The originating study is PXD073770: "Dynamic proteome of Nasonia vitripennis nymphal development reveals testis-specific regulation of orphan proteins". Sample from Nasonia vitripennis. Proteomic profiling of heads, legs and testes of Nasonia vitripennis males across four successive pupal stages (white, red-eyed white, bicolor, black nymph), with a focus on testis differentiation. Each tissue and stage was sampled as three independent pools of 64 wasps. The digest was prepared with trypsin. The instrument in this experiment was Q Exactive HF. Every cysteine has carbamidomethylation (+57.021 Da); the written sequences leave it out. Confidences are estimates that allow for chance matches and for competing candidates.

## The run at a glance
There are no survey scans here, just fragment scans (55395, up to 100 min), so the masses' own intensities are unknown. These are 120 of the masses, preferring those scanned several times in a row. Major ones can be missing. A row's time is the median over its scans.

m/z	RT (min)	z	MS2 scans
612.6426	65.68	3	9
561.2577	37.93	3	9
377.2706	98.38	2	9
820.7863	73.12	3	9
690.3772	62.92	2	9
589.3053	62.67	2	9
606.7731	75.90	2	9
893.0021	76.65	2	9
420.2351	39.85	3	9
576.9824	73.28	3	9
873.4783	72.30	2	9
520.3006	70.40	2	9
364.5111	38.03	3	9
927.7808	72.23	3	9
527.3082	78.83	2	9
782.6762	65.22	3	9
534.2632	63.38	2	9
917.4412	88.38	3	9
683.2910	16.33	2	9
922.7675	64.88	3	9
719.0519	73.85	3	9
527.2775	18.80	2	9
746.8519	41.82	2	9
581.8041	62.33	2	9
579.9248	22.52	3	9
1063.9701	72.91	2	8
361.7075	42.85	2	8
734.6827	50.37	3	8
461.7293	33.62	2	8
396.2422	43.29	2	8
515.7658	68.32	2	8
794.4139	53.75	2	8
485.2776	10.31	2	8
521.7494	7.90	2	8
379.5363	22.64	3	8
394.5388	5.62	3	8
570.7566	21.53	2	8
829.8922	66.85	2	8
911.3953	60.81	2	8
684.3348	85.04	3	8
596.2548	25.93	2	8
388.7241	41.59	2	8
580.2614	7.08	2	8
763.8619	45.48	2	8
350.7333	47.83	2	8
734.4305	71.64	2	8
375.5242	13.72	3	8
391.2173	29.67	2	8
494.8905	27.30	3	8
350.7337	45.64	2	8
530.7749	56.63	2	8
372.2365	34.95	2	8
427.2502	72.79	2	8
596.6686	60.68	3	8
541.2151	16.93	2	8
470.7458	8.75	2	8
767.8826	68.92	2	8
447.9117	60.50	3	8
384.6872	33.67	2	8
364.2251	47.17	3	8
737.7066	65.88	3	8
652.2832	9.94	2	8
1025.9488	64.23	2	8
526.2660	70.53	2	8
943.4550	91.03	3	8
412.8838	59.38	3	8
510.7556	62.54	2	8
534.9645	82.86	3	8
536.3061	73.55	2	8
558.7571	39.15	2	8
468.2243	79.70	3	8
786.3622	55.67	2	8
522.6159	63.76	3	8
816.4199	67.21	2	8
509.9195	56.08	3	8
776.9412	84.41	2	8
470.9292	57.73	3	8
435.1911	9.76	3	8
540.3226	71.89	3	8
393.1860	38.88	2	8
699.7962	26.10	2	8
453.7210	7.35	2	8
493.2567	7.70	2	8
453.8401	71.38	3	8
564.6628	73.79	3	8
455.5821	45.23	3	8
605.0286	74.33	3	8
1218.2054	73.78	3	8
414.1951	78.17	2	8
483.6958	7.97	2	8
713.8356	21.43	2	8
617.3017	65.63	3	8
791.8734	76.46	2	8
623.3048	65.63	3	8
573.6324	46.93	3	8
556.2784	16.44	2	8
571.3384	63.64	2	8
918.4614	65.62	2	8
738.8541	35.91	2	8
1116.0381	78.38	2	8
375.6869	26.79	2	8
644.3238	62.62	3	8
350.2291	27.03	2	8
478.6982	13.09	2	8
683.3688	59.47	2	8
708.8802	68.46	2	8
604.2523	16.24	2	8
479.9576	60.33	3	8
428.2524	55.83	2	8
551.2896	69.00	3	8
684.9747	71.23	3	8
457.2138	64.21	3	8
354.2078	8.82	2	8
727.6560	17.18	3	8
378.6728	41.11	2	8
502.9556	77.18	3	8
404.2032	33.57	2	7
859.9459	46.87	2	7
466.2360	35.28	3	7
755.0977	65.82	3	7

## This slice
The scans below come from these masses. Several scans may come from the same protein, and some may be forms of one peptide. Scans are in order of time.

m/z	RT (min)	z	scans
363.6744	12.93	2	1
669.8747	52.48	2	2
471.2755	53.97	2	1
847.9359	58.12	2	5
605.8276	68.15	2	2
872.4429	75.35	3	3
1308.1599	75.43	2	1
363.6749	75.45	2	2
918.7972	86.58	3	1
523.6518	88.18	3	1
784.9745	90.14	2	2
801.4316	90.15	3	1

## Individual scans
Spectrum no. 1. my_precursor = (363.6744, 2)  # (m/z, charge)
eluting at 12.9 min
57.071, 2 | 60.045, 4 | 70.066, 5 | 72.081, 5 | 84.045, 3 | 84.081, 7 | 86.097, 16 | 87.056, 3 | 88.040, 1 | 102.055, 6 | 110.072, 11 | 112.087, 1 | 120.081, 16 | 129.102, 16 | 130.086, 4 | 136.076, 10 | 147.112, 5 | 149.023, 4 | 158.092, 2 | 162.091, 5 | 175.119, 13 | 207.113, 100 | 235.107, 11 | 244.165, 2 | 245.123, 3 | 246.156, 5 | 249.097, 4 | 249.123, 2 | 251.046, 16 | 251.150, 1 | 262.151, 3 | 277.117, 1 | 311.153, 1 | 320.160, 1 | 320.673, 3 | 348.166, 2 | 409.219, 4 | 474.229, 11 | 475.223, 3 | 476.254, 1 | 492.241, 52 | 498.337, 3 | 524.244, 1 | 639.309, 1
Annotation: y1 at 147.112; y6 at 492.241; y7 at 639.309; y7^2 at 320.160; b2 at 235.107; y1-H2O at 129.102; y1-NH3 at 130.086; y6-H2O at 474.229; y7-H2O^2 at 311.153; a1 at 60.045; a2 at 207.113; imm(K-NH3) at 84.081; imm(F) at 120.081
First choice: SFSGSGGK
How sure: 90%
Protein: Transient receptor potential cation channel trpm (A0A7M7QSC6)

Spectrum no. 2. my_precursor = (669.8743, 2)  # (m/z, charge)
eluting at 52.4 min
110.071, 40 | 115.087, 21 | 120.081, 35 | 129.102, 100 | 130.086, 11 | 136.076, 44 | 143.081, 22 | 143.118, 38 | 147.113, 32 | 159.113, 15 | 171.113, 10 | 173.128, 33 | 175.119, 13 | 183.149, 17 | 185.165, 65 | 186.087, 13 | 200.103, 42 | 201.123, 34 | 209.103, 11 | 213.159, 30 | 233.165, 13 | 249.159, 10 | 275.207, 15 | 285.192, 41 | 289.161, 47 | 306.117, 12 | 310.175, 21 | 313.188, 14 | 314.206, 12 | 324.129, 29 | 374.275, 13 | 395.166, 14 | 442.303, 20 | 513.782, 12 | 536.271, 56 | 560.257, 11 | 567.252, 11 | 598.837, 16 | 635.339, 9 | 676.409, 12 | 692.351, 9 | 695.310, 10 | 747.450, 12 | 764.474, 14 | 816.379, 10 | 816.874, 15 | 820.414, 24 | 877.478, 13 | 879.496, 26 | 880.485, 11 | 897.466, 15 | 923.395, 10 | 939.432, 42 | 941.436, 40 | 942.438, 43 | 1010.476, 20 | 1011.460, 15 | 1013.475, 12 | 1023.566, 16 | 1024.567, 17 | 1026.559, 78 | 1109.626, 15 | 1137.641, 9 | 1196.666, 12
Annotation: y1 at 147.113; y2 at 275.207; y3 at 374.275; y7 at 879.496; y8 at 1026.559; y8^2 at 513.782; y10 at 1196.666; y10^2 at 598.837; b2 at 143.081; b3 at 200.103; b4 at 313.188; y1-H2O at 129.102; y1-NH3 at 130.086; a2 at 115.087; a4 at 285.192; imm(F) at 120.081; imm(Y) at 136.076
First choice: AAGIFDNYIVKK
How sure: 99%
Protein: T-complex protein 1 subunit zeta (100116924, A0A7M7G7V0)
Likely co-fragmented peptide: SIIFEAPHPVVK, 2+, precursor 668.88. Ions: b2 at 201.123; b3 at 314.206; y4 at 442.303; y6 at 676.409; y7 at 747.450; y9 at 1023.566

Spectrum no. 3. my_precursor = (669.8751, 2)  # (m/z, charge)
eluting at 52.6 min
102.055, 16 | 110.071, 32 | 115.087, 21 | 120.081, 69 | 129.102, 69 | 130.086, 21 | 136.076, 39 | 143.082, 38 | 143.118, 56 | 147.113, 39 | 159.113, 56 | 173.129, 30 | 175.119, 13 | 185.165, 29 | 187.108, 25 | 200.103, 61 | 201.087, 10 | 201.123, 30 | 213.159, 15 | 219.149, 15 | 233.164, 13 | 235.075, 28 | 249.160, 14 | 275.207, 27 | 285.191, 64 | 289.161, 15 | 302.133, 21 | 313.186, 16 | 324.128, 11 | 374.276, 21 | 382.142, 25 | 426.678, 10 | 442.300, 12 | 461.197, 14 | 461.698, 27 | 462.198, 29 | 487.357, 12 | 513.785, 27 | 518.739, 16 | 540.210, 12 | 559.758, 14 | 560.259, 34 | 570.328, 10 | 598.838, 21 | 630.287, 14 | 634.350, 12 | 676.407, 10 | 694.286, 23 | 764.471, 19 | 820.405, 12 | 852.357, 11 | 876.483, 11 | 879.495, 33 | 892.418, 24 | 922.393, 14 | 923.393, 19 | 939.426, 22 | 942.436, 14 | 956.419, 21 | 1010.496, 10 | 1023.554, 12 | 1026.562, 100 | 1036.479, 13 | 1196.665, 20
Same precursor as scan 2 and at about the same time. The peaks in common include scan 2's y1, y2, y3, y7, y8, y8^2, y10 and y10^2.
Annotation: y1 at 147.113; y2 at 275.207; y3 at 374.276; y4 at 487.357; y6 at 764.471; y7 at 879.495; y8 at 1026.562; y8^2 at 513.785; y9^2 at 570.328; y10 at 1196.665; y10^2 at 598.838; y11^2 at 634.350; b2 at 143.082; b3 at 200.103; b4 at 313.186; y1-H2O at 129.102; y1-NH3 at 130.086; a2 at 115.087; a4 at 285.191; FDNY internal at 540.210; imm(F) at 120.081; imm(Y) at 136.076
First choice: AAGIFDNYIVKK
How sure: 99%
Protein: T-complex protein 1 subunit zeta (100116924, A0A7M7G7V0)

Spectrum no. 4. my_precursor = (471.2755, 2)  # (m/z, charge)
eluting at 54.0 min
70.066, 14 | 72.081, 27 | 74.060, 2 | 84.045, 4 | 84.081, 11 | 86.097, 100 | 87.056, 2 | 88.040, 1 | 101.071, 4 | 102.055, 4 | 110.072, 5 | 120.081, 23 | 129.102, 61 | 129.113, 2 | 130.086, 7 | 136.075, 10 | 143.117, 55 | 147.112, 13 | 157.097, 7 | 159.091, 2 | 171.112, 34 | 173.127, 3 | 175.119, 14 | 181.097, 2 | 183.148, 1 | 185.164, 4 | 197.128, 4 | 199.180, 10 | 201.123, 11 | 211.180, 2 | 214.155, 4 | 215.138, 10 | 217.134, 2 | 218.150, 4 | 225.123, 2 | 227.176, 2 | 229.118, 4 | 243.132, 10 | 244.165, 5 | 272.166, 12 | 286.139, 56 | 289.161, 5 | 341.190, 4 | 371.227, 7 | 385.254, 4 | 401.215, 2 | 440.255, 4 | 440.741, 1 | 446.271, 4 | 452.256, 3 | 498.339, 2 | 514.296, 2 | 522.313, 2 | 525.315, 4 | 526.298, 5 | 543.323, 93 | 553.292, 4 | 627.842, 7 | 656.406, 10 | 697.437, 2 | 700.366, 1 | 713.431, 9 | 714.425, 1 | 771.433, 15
Annotation: y1 at 175.119; y4 at 446.271; y5 at 543.323; y5^2 at 272.166; y6 at 656.406; y7 at 771.433; b2 at 171.112; b3 at 286.139; y5-H2O at 525.315; y5-NH3 at 526.298; a2 at 143.117; TV-CO internal at 173.127; TV internal at 201.123; LD internal at 229.118; imm(P) at 70.066; imm(V) at 72.081; imm(T) at 74.060; imm(L/I) at 86.097; imm(D) at 88.040; imm(R) at 129.113
First choice: GLDLPTVAR
How sure: 60%
Also possible: AVDLPSAIR - 10%

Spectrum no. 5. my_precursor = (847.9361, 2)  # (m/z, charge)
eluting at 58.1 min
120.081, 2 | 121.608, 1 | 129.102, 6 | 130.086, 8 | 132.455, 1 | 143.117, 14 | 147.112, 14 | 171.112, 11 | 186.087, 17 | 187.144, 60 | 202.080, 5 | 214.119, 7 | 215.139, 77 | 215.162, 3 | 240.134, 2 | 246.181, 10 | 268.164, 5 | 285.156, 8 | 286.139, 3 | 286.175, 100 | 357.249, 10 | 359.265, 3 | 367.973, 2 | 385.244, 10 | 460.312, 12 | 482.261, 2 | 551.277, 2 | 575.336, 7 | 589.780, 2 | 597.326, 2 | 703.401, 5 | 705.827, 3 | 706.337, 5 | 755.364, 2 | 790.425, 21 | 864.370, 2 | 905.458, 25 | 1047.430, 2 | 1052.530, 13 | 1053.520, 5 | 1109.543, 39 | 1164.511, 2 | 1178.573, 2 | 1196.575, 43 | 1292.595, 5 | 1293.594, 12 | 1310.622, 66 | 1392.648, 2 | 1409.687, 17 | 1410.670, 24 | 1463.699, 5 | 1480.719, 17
Annotation: y1 at 147.112; y2 at 246.181; y3 at 359.265; y4 at 460.312; y5 at 575.336; y6 at 703.401; y7 at 790.425; y8 at 905.458; y9 at 1052.530; y10 at 1109.543; y11 at 1196.575; y12 at 1310.622; y13 at 1409.687; y14 at 1480.719; b2 at 215.139; b3 at 286.175; b4 at 385.244; y1-H2O at 129.102; y1-NH3 at 130.086; y11-H2O at 1178.573; y11-H2O^2 at 589.780; y12-H2O at 1292.595; y12-NH3 at 1293.594; y13-NH3 at 1392.648; y14-NH3 at 1463.699; b3-H2O at 268.164; b5-NH3 at 482.261; a2 at 187.144; a4 at 357.249; AV-CO internal at 143.117; AV internal at 171.112; NS internal at 202.080; VN internal at 214.119; AVN internal at 285.156; imm(F) at 120.081
First choice: TLAVNSGFDSQDTIVK
How sure: 99%
Protein: T-complex protein 1 subunit zeta (100116924, A0A7M7G7V0)

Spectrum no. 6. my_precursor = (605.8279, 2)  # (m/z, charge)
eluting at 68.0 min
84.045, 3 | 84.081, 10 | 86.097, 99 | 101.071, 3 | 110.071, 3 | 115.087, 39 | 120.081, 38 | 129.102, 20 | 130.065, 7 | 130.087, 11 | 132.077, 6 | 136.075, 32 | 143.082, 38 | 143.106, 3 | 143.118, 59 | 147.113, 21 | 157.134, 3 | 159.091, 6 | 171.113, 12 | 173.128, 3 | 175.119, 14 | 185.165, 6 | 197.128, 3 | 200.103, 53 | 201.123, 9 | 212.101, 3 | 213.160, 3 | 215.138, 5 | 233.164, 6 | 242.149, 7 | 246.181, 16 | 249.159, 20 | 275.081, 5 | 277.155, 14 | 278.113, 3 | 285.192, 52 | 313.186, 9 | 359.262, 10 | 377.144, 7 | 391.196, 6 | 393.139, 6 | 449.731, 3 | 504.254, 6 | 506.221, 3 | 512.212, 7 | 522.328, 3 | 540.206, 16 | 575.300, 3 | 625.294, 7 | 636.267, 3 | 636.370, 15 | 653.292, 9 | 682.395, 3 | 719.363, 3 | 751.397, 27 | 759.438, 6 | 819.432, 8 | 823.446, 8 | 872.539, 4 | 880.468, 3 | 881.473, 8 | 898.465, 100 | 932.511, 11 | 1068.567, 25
Relative to scan 2, this peptide measures about 128.09 Da lighter. The peaks in common include that scan's b2, b3, b4 and y1. Shifted by that mass: scan 2's y3 to 246.181 (y2 here), y7 to 751.397 (y6 here), y8 to 898.465 (y7 here), y10 to 1068.567 (y9 here).
Annotation: y1 at 147.113; y2 at 246.181; y3 at 359.262; y4 at 522.328; y5 at 636.370; y6 at 751.397; y7 at 898.465; y9 at 1068.567; b2 at 143.082; b3 at 200.103; b4 at 313.186; y1-H2O at 129.102; y1-NH3 at 130.087; a2 at 115.087; a4 at 285.192; GI-CO internal at 143.118; GI internal at 171.113; IV-CO internal at 185.165; IV internal at 213.160; AGI internal at 242.149; YI-CO internal at 249.159; YI internal at 277.155; NY internal at 278.113; FDN internal at 377.144; NYI internal at 391.196; DNY internal at 393.139; DNYI internal at 506.221; FDNY internal at 540.206; imm(K-NH3) at 84.081; imm(L/I) at 86.097; imm(F) at 120.081; imm(Y) at 136.075
First choice: AAGIFDNYIVK
How sure: 99%
Protein: T-complex protein 1 subunit zeta (100116924, A0A7M7G7V0)

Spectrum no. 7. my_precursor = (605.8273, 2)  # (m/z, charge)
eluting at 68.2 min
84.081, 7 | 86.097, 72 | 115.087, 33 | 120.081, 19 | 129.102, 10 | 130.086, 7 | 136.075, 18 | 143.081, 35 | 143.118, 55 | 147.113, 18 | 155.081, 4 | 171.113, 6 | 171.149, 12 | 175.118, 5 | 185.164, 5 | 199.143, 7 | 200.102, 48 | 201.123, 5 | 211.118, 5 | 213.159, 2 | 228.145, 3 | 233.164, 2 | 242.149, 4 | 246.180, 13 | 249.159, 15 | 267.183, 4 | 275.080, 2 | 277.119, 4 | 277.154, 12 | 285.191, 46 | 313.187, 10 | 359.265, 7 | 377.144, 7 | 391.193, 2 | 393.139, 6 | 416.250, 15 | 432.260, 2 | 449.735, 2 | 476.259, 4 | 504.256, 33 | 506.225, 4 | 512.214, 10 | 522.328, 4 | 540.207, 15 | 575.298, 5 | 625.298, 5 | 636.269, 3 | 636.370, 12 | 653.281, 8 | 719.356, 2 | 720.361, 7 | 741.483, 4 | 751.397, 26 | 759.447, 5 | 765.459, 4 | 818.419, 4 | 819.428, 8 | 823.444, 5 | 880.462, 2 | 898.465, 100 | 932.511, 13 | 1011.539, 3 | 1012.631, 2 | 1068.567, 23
The same precursor as scan 6 and at about the same time. The peaks in common include scan 6's y1, y2, y3, y4, y5, y6, y7 and y9.
Annotation: y1 at 147.113; y2 at 246.180; y3 at 359.265; y4 at 522.328; y5 at 636.370; y6 at 751.397; y7 at 898.465; y7^2 at 449.735; y8 at 1011.539; y9 at 1068.567; b2 at 143.081; b3 at 200.102; b4 at 313.187; y1-H2O at 129.102; y1-NH3 at 130.086; y7-H2O at 880.462; a2 at 115.087; a4 at 285.191; GI-CO internal at 143.118; GI internal at 171.113; IV-CO internal at 185.164; IV internal at 213.159; AGI internal at 242.149; YI-CO internal at 249.159; YI internal at 277.154; FDN internal at 377.144; DNY internal at 393.139; DNYI internal at 506.225; FDNY internal at 540.207; imm(K-NH3) at 84.081; imm(L/I) at 86.097; imm(F) at 120.081; imm(Y) at 136.075
First choice: AAGIFDNYIVK
How sure: 99%
Protein: T-complex protein 1 subunit zeta (100116924, A0A7M7G7V0)

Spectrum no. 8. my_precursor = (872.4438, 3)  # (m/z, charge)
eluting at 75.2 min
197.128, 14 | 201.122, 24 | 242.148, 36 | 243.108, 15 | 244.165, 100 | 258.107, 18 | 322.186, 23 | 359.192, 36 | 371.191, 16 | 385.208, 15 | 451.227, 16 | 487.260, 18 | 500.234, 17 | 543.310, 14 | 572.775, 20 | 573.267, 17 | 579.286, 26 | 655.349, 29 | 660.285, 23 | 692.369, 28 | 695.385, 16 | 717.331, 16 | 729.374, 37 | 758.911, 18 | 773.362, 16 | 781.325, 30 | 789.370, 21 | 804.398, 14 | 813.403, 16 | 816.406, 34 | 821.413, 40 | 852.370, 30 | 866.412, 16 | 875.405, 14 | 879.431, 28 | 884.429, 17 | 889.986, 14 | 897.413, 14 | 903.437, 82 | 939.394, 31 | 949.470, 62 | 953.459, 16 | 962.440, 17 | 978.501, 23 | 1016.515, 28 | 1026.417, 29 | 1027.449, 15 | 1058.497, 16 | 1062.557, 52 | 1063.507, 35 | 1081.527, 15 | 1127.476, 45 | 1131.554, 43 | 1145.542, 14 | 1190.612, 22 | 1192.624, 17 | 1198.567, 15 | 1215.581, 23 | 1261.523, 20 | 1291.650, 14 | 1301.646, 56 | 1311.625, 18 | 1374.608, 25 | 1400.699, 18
Annotation: y2 at 244.165; y3 at 359.192; y5 at 543.310; y7 at 729.374; y8 at 816.406; y9 at 903.437; y10 at 1016.515; y11 at 1131.554; y13 at 1301.646; b2 at 242.148; b3 at 371.191; b4 at 500.234; b11 at 1215.581; b8-H2O at 884.429; b11-NH3 at 1198.567; GEA internal at 258.107; VGLD internal at 385.208
First choice: LQEESTTLNQAVGLDISSGEAIDPK
How sure: 99%
Protein: T-complex protein 1 subunit zeta (100116924, A0A7M7G7V0)

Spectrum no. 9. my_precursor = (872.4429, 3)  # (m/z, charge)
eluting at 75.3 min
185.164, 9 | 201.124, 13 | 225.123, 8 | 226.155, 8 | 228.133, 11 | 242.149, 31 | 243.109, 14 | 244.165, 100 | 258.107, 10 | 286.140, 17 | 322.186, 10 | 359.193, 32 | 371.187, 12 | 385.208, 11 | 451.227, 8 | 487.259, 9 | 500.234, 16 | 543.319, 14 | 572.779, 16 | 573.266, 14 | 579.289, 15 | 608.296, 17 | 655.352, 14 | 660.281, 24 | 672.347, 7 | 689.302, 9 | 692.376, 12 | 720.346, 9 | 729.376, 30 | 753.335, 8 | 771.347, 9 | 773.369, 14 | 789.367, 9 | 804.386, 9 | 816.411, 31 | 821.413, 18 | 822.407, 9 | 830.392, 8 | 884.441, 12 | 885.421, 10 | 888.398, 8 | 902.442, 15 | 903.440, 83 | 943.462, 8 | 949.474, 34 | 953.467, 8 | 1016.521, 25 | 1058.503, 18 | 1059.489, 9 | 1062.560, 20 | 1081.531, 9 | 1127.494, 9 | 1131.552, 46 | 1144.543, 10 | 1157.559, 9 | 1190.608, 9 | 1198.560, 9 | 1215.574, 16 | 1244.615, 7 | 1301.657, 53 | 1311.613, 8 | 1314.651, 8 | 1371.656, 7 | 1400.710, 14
The same precursor as scan 8 and at about the same time. The peaks in common include scan 8's y3, y5, y7, y8, y9, y10, y11 and y13.
Annotation: y2 at 244.165; y3 at 359.193; y5 at 543.319; y6 at 672.347; y7 at 729.376; y8 at 816.411; y9 at 903.440; y10 at 1016.521; y11 at 1131.552; y13 at 1301.657; y14 at 1400.710; b2 at 242.149; b3 at 371.187; b4 at 500.234; b7 at 789.367; b8 at 902.442; b10 at 1144.543; b11 at 1215.574; b12 at 1314.651; b13 at 1371.656; y2-H2O at 226.155; b2-NH3 at 225.123; b7-H2O at 771.347; b8-H2O at 884.441; b8-NH3 at 885.421; b11-NH3 at 1198.560; IS internal at 201.124; LN internal at 228.133; NQ internal at 243.109; QE internal at 258.107; GLD internal at 286.140; VGLD internal at 385.208
First choice: LQEESTTLNQAVGLDISSGEAIDPK
How sure: 99%
Protein: T-complex protein 1 subunit zeta (100116924, A0A7M7G7V0)

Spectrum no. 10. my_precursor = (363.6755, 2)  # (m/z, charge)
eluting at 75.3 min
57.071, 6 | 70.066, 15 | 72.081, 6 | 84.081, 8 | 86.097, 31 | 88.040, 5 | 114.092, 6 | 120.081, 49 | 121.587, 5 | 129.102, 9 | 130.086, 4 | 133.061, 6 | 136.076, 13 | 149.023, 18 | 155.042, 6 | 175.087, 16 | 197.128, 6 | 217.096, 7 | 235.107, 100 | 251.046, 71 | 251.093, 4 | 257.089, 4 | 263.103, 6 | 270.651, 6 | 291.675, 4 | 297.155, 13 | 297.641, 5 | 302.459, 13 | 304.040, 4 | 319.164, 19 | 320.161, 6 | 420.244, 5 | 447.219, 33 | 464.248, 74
Annotation: y7^2 at 320.161; b2 at 235.107; y1-H2O at 129.102; y1-NH3 at 130.086; b2-H2O at 217.096; imm(K-NH3) at 84.081; imm(F) at 120.081
First choice: SFSGSGGK
How sure: 90%
Protein: Transient receptor potential cation channel trpm (A0A7M7QSC6)

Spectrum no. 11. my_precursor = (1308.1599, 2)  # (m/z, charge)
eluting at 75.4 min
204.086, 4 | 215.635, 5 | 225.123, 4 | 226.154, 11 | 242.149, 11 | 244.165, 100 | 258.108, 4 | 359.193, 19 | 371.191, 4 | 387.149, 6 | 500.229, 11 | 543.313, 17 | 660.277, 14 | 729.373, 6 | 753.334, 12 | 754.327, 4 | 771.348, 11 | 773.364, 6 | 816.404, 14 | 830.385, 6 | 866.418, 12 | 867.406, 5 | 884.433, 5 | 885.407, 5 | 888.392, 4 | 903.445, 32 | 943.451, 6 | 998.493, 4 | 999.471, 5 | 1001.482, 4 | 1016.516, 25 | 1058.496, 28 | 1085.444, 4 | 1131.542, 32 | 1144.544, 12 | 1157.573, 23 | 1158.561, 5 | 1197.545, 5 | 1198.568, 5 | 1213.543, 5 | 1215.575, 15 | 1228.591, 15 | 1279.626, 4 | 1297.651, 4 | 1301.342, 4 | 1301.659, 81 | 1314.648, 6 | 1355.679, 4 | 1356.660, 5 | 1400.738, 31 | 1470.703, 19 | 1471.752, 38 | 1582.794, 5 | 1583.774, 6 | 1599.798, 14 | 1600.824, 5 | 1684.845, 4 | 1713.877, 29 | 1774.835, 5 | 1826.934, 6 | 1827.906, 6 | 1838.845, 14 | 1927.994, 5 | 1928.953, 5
The same neutral mass as scan 9, in a different charge state and at about the same time. The peaks in common include that scan's y5, y7, y8, y9, y10, y11, y13 and y14.
Annotation: y2 at 244.165; y3 at 359.193; y5 at 543.313; y7 at 729.373; y8 at 816.404; y9 at 903.445; y10 at 1016.516; y11 at 1131.542; y13 at 1301.659; y14 at 1400.738; y15 at 1471.752; y17 at 1713.877; y18 at 1826.934; y19 at 1927.994; b2 at 242.149; b3 at 371.191; b4 at 500.229; b10 at 1144.544; b11 at 1215.575; b12 at 1314.648; b15 at 1599.798; y2-H2O at 226.154; y16-NH3 at 1582.794; b2-NH3 at 225.123; b7-H2O at 771.348; b8-H2O at 884.433; b8-NH3 at 885.407; b9-H2O at 998.493; b9-NH3 at 999.471; b11-NH3 at 1198.568; b12-NH3 at 1297.651; QE internal at 258.108; QEE internal at 387.149
First choice: LQEESTTLNQAVGLDISSGEAIDPK
How sure: 99%
Protein: T-complex protein 1 subunit zeta (100116924, A0A7M7G7V0)

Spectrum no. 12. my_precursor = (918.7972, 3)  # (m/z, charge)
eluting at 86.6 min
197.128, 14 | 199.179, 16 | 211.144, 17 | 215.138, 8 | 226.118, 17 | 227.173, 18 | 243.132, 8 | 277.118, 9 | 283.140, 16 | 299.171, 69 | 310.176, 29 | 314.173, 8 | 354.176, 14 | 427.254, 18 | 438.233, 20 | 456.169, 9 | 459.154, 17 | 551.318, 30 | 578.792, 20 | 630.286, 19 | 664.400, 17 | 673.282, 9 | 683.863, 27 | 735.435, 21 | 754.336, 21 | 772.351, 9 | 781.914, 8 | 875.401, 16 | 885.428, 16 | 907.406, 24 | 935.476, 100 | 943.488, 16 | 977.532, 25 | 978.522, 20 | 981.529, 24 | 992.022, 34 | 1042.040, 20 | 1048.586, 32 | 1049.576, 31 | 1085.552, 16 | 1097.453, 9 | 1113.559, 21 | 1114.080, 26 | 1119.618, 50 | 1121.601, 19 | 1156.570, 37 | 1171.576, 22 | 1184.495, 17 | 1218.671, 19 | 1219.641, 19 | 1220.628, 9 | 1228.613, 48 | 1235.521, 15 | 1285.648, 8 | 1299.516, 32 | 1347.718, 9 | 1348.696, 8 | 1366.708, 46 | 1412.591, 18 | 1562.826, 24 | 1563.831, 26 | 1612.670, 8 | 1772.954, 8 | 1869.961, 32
Annotation: y2 at 310.176; y3 at 438.233; y4 at 551.318; y5 at 664.400; y6 at 735.435; y8 at 977.532; y9 at 1048.586; y10 at 1119.618; y11 at 1218.671; y18 at 1869.961; y18^2 at 935.476; y19^2 at 992.022; y22^2 at 1113.559; y24^2 at 1228.613; b3 at 299.171; b7 at 673.282; b8 at 772.351; b9 at 885.428; b8-H2O at 754.336; LL-CO internal at 199.179; IP internal at 211.144; PGA internal at 226.118; LL internal at 227.173; PGAG internal at 283.140; PGAGA internal at 354.176
First choice: NAIDDGSVIPGAGAFEVAANQALLQYK + a sodium ion in place of a proton (+21.982 Da) (site open)
How sure: 90%
Protein: T-complex protein 1 subunit zeta (100116924, A0A7M7G7V0)

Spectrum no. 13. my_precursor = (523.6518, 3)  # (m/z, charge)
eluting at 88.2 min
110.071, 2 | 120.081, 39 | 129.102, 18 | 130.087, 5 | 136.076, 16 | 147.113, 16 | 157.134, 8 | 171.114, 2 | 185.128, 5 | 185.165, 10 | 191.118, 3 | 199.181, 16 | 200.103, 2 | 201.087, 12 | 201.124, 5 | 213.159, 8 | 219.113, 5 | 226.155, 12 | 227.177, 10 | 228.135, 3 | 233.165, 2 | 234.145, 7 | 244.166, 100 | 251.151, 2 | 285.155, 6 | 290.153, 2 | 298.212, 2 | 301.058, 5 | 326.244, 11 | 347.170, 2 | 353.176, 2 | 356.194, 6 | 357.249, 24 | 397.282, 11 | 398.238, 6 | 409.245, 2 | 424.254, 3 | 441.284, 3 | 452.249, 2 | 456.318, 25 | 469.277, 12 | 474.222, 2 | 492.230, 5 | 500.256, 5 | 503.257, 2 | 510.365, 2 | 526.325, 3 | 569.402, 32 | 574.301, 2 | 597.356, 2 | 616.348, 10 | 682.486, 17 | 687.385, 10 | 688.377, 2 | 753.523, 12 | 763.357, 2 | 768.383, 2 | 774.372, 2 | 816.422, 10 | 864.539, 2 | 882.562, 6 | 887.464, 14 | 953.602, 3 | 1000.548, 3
Annotation: y1 at 147.113; y2 at 244.166; y3 at 357.249; y4 at 456.318; y5 at 569.402; y6 at 682.486; y7 at 753.523; y8 at 882.562; y9 at 953.602; b2 at 171.114; b4 at 398.238; b5 at 469.277; b6 at 616.348; b7 at 687.385; b8 at 816.422; b9 at 887.464; b10 at 1000.548; y1-H2O at 129.102; y1-NH3 at 130.087; y2-H2O at 226.155; b5-NH3 at 452.249; a5 at 441.284; AL-CO internal at 157.134; AL internal at 185.128; LV-CO internal at 185.165; AF-CO internal at 191.118; LL-CO internal at 199.181; QA internal at 200.103; AE internal at 201.087; LV internal at 213.159; AF internal at 219.113; LL internal at 227.177; VQ internal at 228.135; GVQ internal at 285.155; ALL internal at 298.212; LLV internal at 326.244; QAF internal at 347.170; GVQA internal at 356.194; ALLV internal at 397.282; imm(F) at 120.081
First choice: LGVQAFAEALLVIPK
How sure: 99%
Protein: T-complex protein 1 subunit zeta (100116924, A0A7M7G7V0)

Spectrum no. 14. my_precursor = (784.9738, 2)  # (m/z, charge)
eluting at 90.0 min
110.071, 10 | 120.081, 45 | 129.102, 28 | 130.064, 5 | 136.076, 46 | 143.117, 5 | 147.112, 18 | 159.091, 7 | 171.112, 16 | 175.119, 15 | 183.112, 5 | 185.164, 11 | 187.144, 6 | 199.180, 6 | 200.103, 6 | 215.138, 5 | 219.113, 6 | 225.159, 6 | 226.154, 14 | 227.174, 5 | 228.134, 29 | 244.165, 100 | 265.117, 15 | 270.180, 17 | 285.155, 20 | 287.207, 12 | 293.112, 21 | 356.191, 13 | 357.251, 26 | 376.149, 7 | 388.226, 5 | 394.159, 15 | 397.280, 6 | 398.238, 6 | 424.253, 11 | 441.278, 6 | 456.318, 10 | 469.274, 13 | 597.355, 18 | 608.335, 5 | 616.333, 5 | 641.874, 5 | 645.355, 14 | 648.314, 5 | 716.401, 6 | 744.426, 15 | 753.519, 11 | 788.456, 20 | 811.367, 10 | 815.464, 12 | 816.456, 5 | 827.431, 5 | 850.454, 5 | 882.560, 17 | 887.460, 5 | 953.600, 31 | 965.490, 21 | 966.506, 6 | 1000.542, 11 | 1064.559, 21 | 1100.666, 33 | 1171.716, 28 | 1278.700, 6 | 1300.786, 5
The same neutral mass as scan 13, in a different charge state, but 2 min later. The peaks in common include that scan's b10, y1, y2, y3, y4, y7, y8 and y9.
Annotation: y1 at 147.112; y2 at 244.165; y3 at 357.251; y4 at 456.318; y7 at 753.519; y8 at 882.560; y9 at 953.600; y10 at 1100.666; y11 at 1171.716; b2 at 171.112; b3 at 270.180; b4 at 398.238; b5 at 469.274; b9 at 887.460; b10 at 1000.542; y1-H2O at 129.102; y2-H2O at 226.154; y12-NH3^2 at 641.874; a2 at 143.117; a5 at 441.278; LL-CO internal at 199.180; QA internal at 200.103; AF internal at 219.113; LL internal at 227.174; VQ internal at 228.134; GVQ internal at 285.155; GVQA internal at 356.191; ALLV internal at 397.280; imm(F) at 120.081
First choice: LGVQAFAEALLVIPK
How sure: 99%
Protein: T-complex protein 1 subunit zeta (100116924, A0A7M7G7V0)
Likely co-fragmented peptide: YETLVDELSNIFK, 2+, precursor 785.91. Ions: b2 at 293.112; b3 at 394.159; y5 at 608.335; y8 at 965.490; y9 at 1064.559

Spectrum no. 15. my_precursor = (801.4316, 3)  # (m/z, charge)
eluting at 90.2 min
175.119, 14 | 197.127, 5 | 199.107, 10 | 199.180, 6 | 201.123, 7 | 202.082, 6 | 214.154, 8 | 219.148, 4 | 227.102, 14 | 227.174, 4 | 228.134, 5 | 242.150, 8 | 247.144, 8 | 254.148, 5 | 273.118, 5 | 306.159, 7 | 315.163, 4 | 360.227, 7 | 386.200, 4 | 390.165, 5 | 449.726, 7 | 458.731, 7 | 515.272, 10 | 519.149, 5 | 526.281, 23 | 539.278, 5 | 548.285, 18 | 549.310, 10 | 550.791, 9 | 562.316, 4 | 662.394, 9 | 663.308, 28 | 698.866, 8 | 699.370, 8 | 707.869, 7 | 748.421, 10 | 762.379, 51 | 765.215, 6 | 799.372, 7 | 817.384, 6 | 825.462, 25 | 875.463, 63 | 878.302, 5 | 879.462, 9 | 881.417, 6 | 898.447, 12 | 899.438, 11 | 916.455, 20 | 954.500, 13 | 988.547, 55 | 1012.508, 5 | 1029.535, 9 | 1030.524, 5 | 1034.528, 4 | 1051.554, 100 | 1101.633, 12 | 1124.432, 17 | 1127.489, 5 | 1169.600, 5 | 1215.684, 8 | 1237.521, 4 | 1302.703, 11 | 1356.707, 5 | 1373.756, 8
Annotation: y1 at 175.119; y2 at 306.159; y4 at 548.285; y5 at 663.308; y6 at 762.379; y7 at 875.463; y8 at 988.547; y9 at 1101.633; y10 at 1215.684; y11 at 1302.703; b2 at 242.150; b7 at 817.384; b8 at 916.455; b9 at 1029.535; y12-NH3 at 1356.707; b5-NH3 at 539.278; b7-H2O at 799.372; b8-H2O at 898.447; b9-NH3 at 1012.508; b11-H2O at 1169.600; a2 at 214.154; II-CO internal at 199.180; TV internal at 201.123; NS internal at 202.082; II internal at 227.174; IN internal at 228.134; ASN internal at 273.118; INS internal at 315.163; IASN internal at 386.200
First choice: QIINSCTVIASNLLLVDEIMR
How sure: 99%
Protein: T-complex protein 1 subunit zeta (100116924, A0A7M7G7V0)
Likely co-fragmented peptide: VFIMDNCEDLIPEYLNFIR, 3+, precursor 801.06. Ions: b2 at 247.144; b3 at 360.227; y4 at 549.310; y5 at 662.394; y6 at 825.462; y7 at 954.500; y8 at 1051.554; b9 at 1124.432; b10 at 1237.521

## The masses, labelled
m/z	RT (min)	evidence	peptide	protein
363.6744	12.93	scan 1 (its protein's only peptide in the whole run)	SFSGSGGK	Transient receptor potential cation channel trpm (A0A7M7QSC6) (rests on one peptide)
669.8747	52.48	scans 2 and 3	AAGIFDNYIVKK	T-complex protein 1 subunit zeta (A0A7M7G7V0)
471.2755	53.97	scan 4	GLDLPTVAR (uncertain)	-
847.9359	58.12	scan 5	TLAVNSGFDSQDTIVK	T-complex protein 1 subunit zeta (A0A7M7G7V0)
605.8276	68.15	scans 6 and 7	AAGIFDNYIVK	T-complex protein 1 subunit zeta (A0A7M7G7V0)
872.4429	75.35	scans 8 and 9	LQEESTTLNQAVGLDISSGEAIDPK	T-complex protein 1 subunit zeta (A0A7M7G7V0)
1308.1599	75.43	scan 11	LQEESTTLNQAVGLDISSGEAIDPK	T-complex protein 1 subunit zeta (A0A7M7G7V0)
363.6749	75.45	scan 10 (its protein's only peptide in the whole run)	SFSGSGGK	Transient receptor potential cation channel trpm (A0A7M7QSC6) (rests on one peptide)
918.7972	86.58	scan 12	NAIDDGSVIPGAGAFEVAANQALLQYK with a sodium ion in place of a proton (+21.982 Da); the site is not settled	T-complex protein 1 subunit zeta (A0A7M7G7V0)
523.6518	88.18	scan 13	LGVQAFAEALLVIPK	T-complex protein 1 subunit zeta (A0A7M7G7V0)
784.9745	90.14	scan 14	LGVQAFAEALLVIPK	T-complex protein 1 subunit zeta (A0A7M7G7V0)
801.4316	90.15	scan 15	QIINSCTVIASNLLLVDEIMR	T-complex protein 1 subunit zeta (A0A7M7G7V0)

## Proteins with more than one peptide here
- Scans 2, 3, 5, 6, 7, 8, 9, 11, 12, 13, 14 and 15: 7 peptides of T-complex protein 1 subunit zeta (100116924, A0A7M7G7V0). These scans cover residues 400-426 and 435-523 of its 531 residues.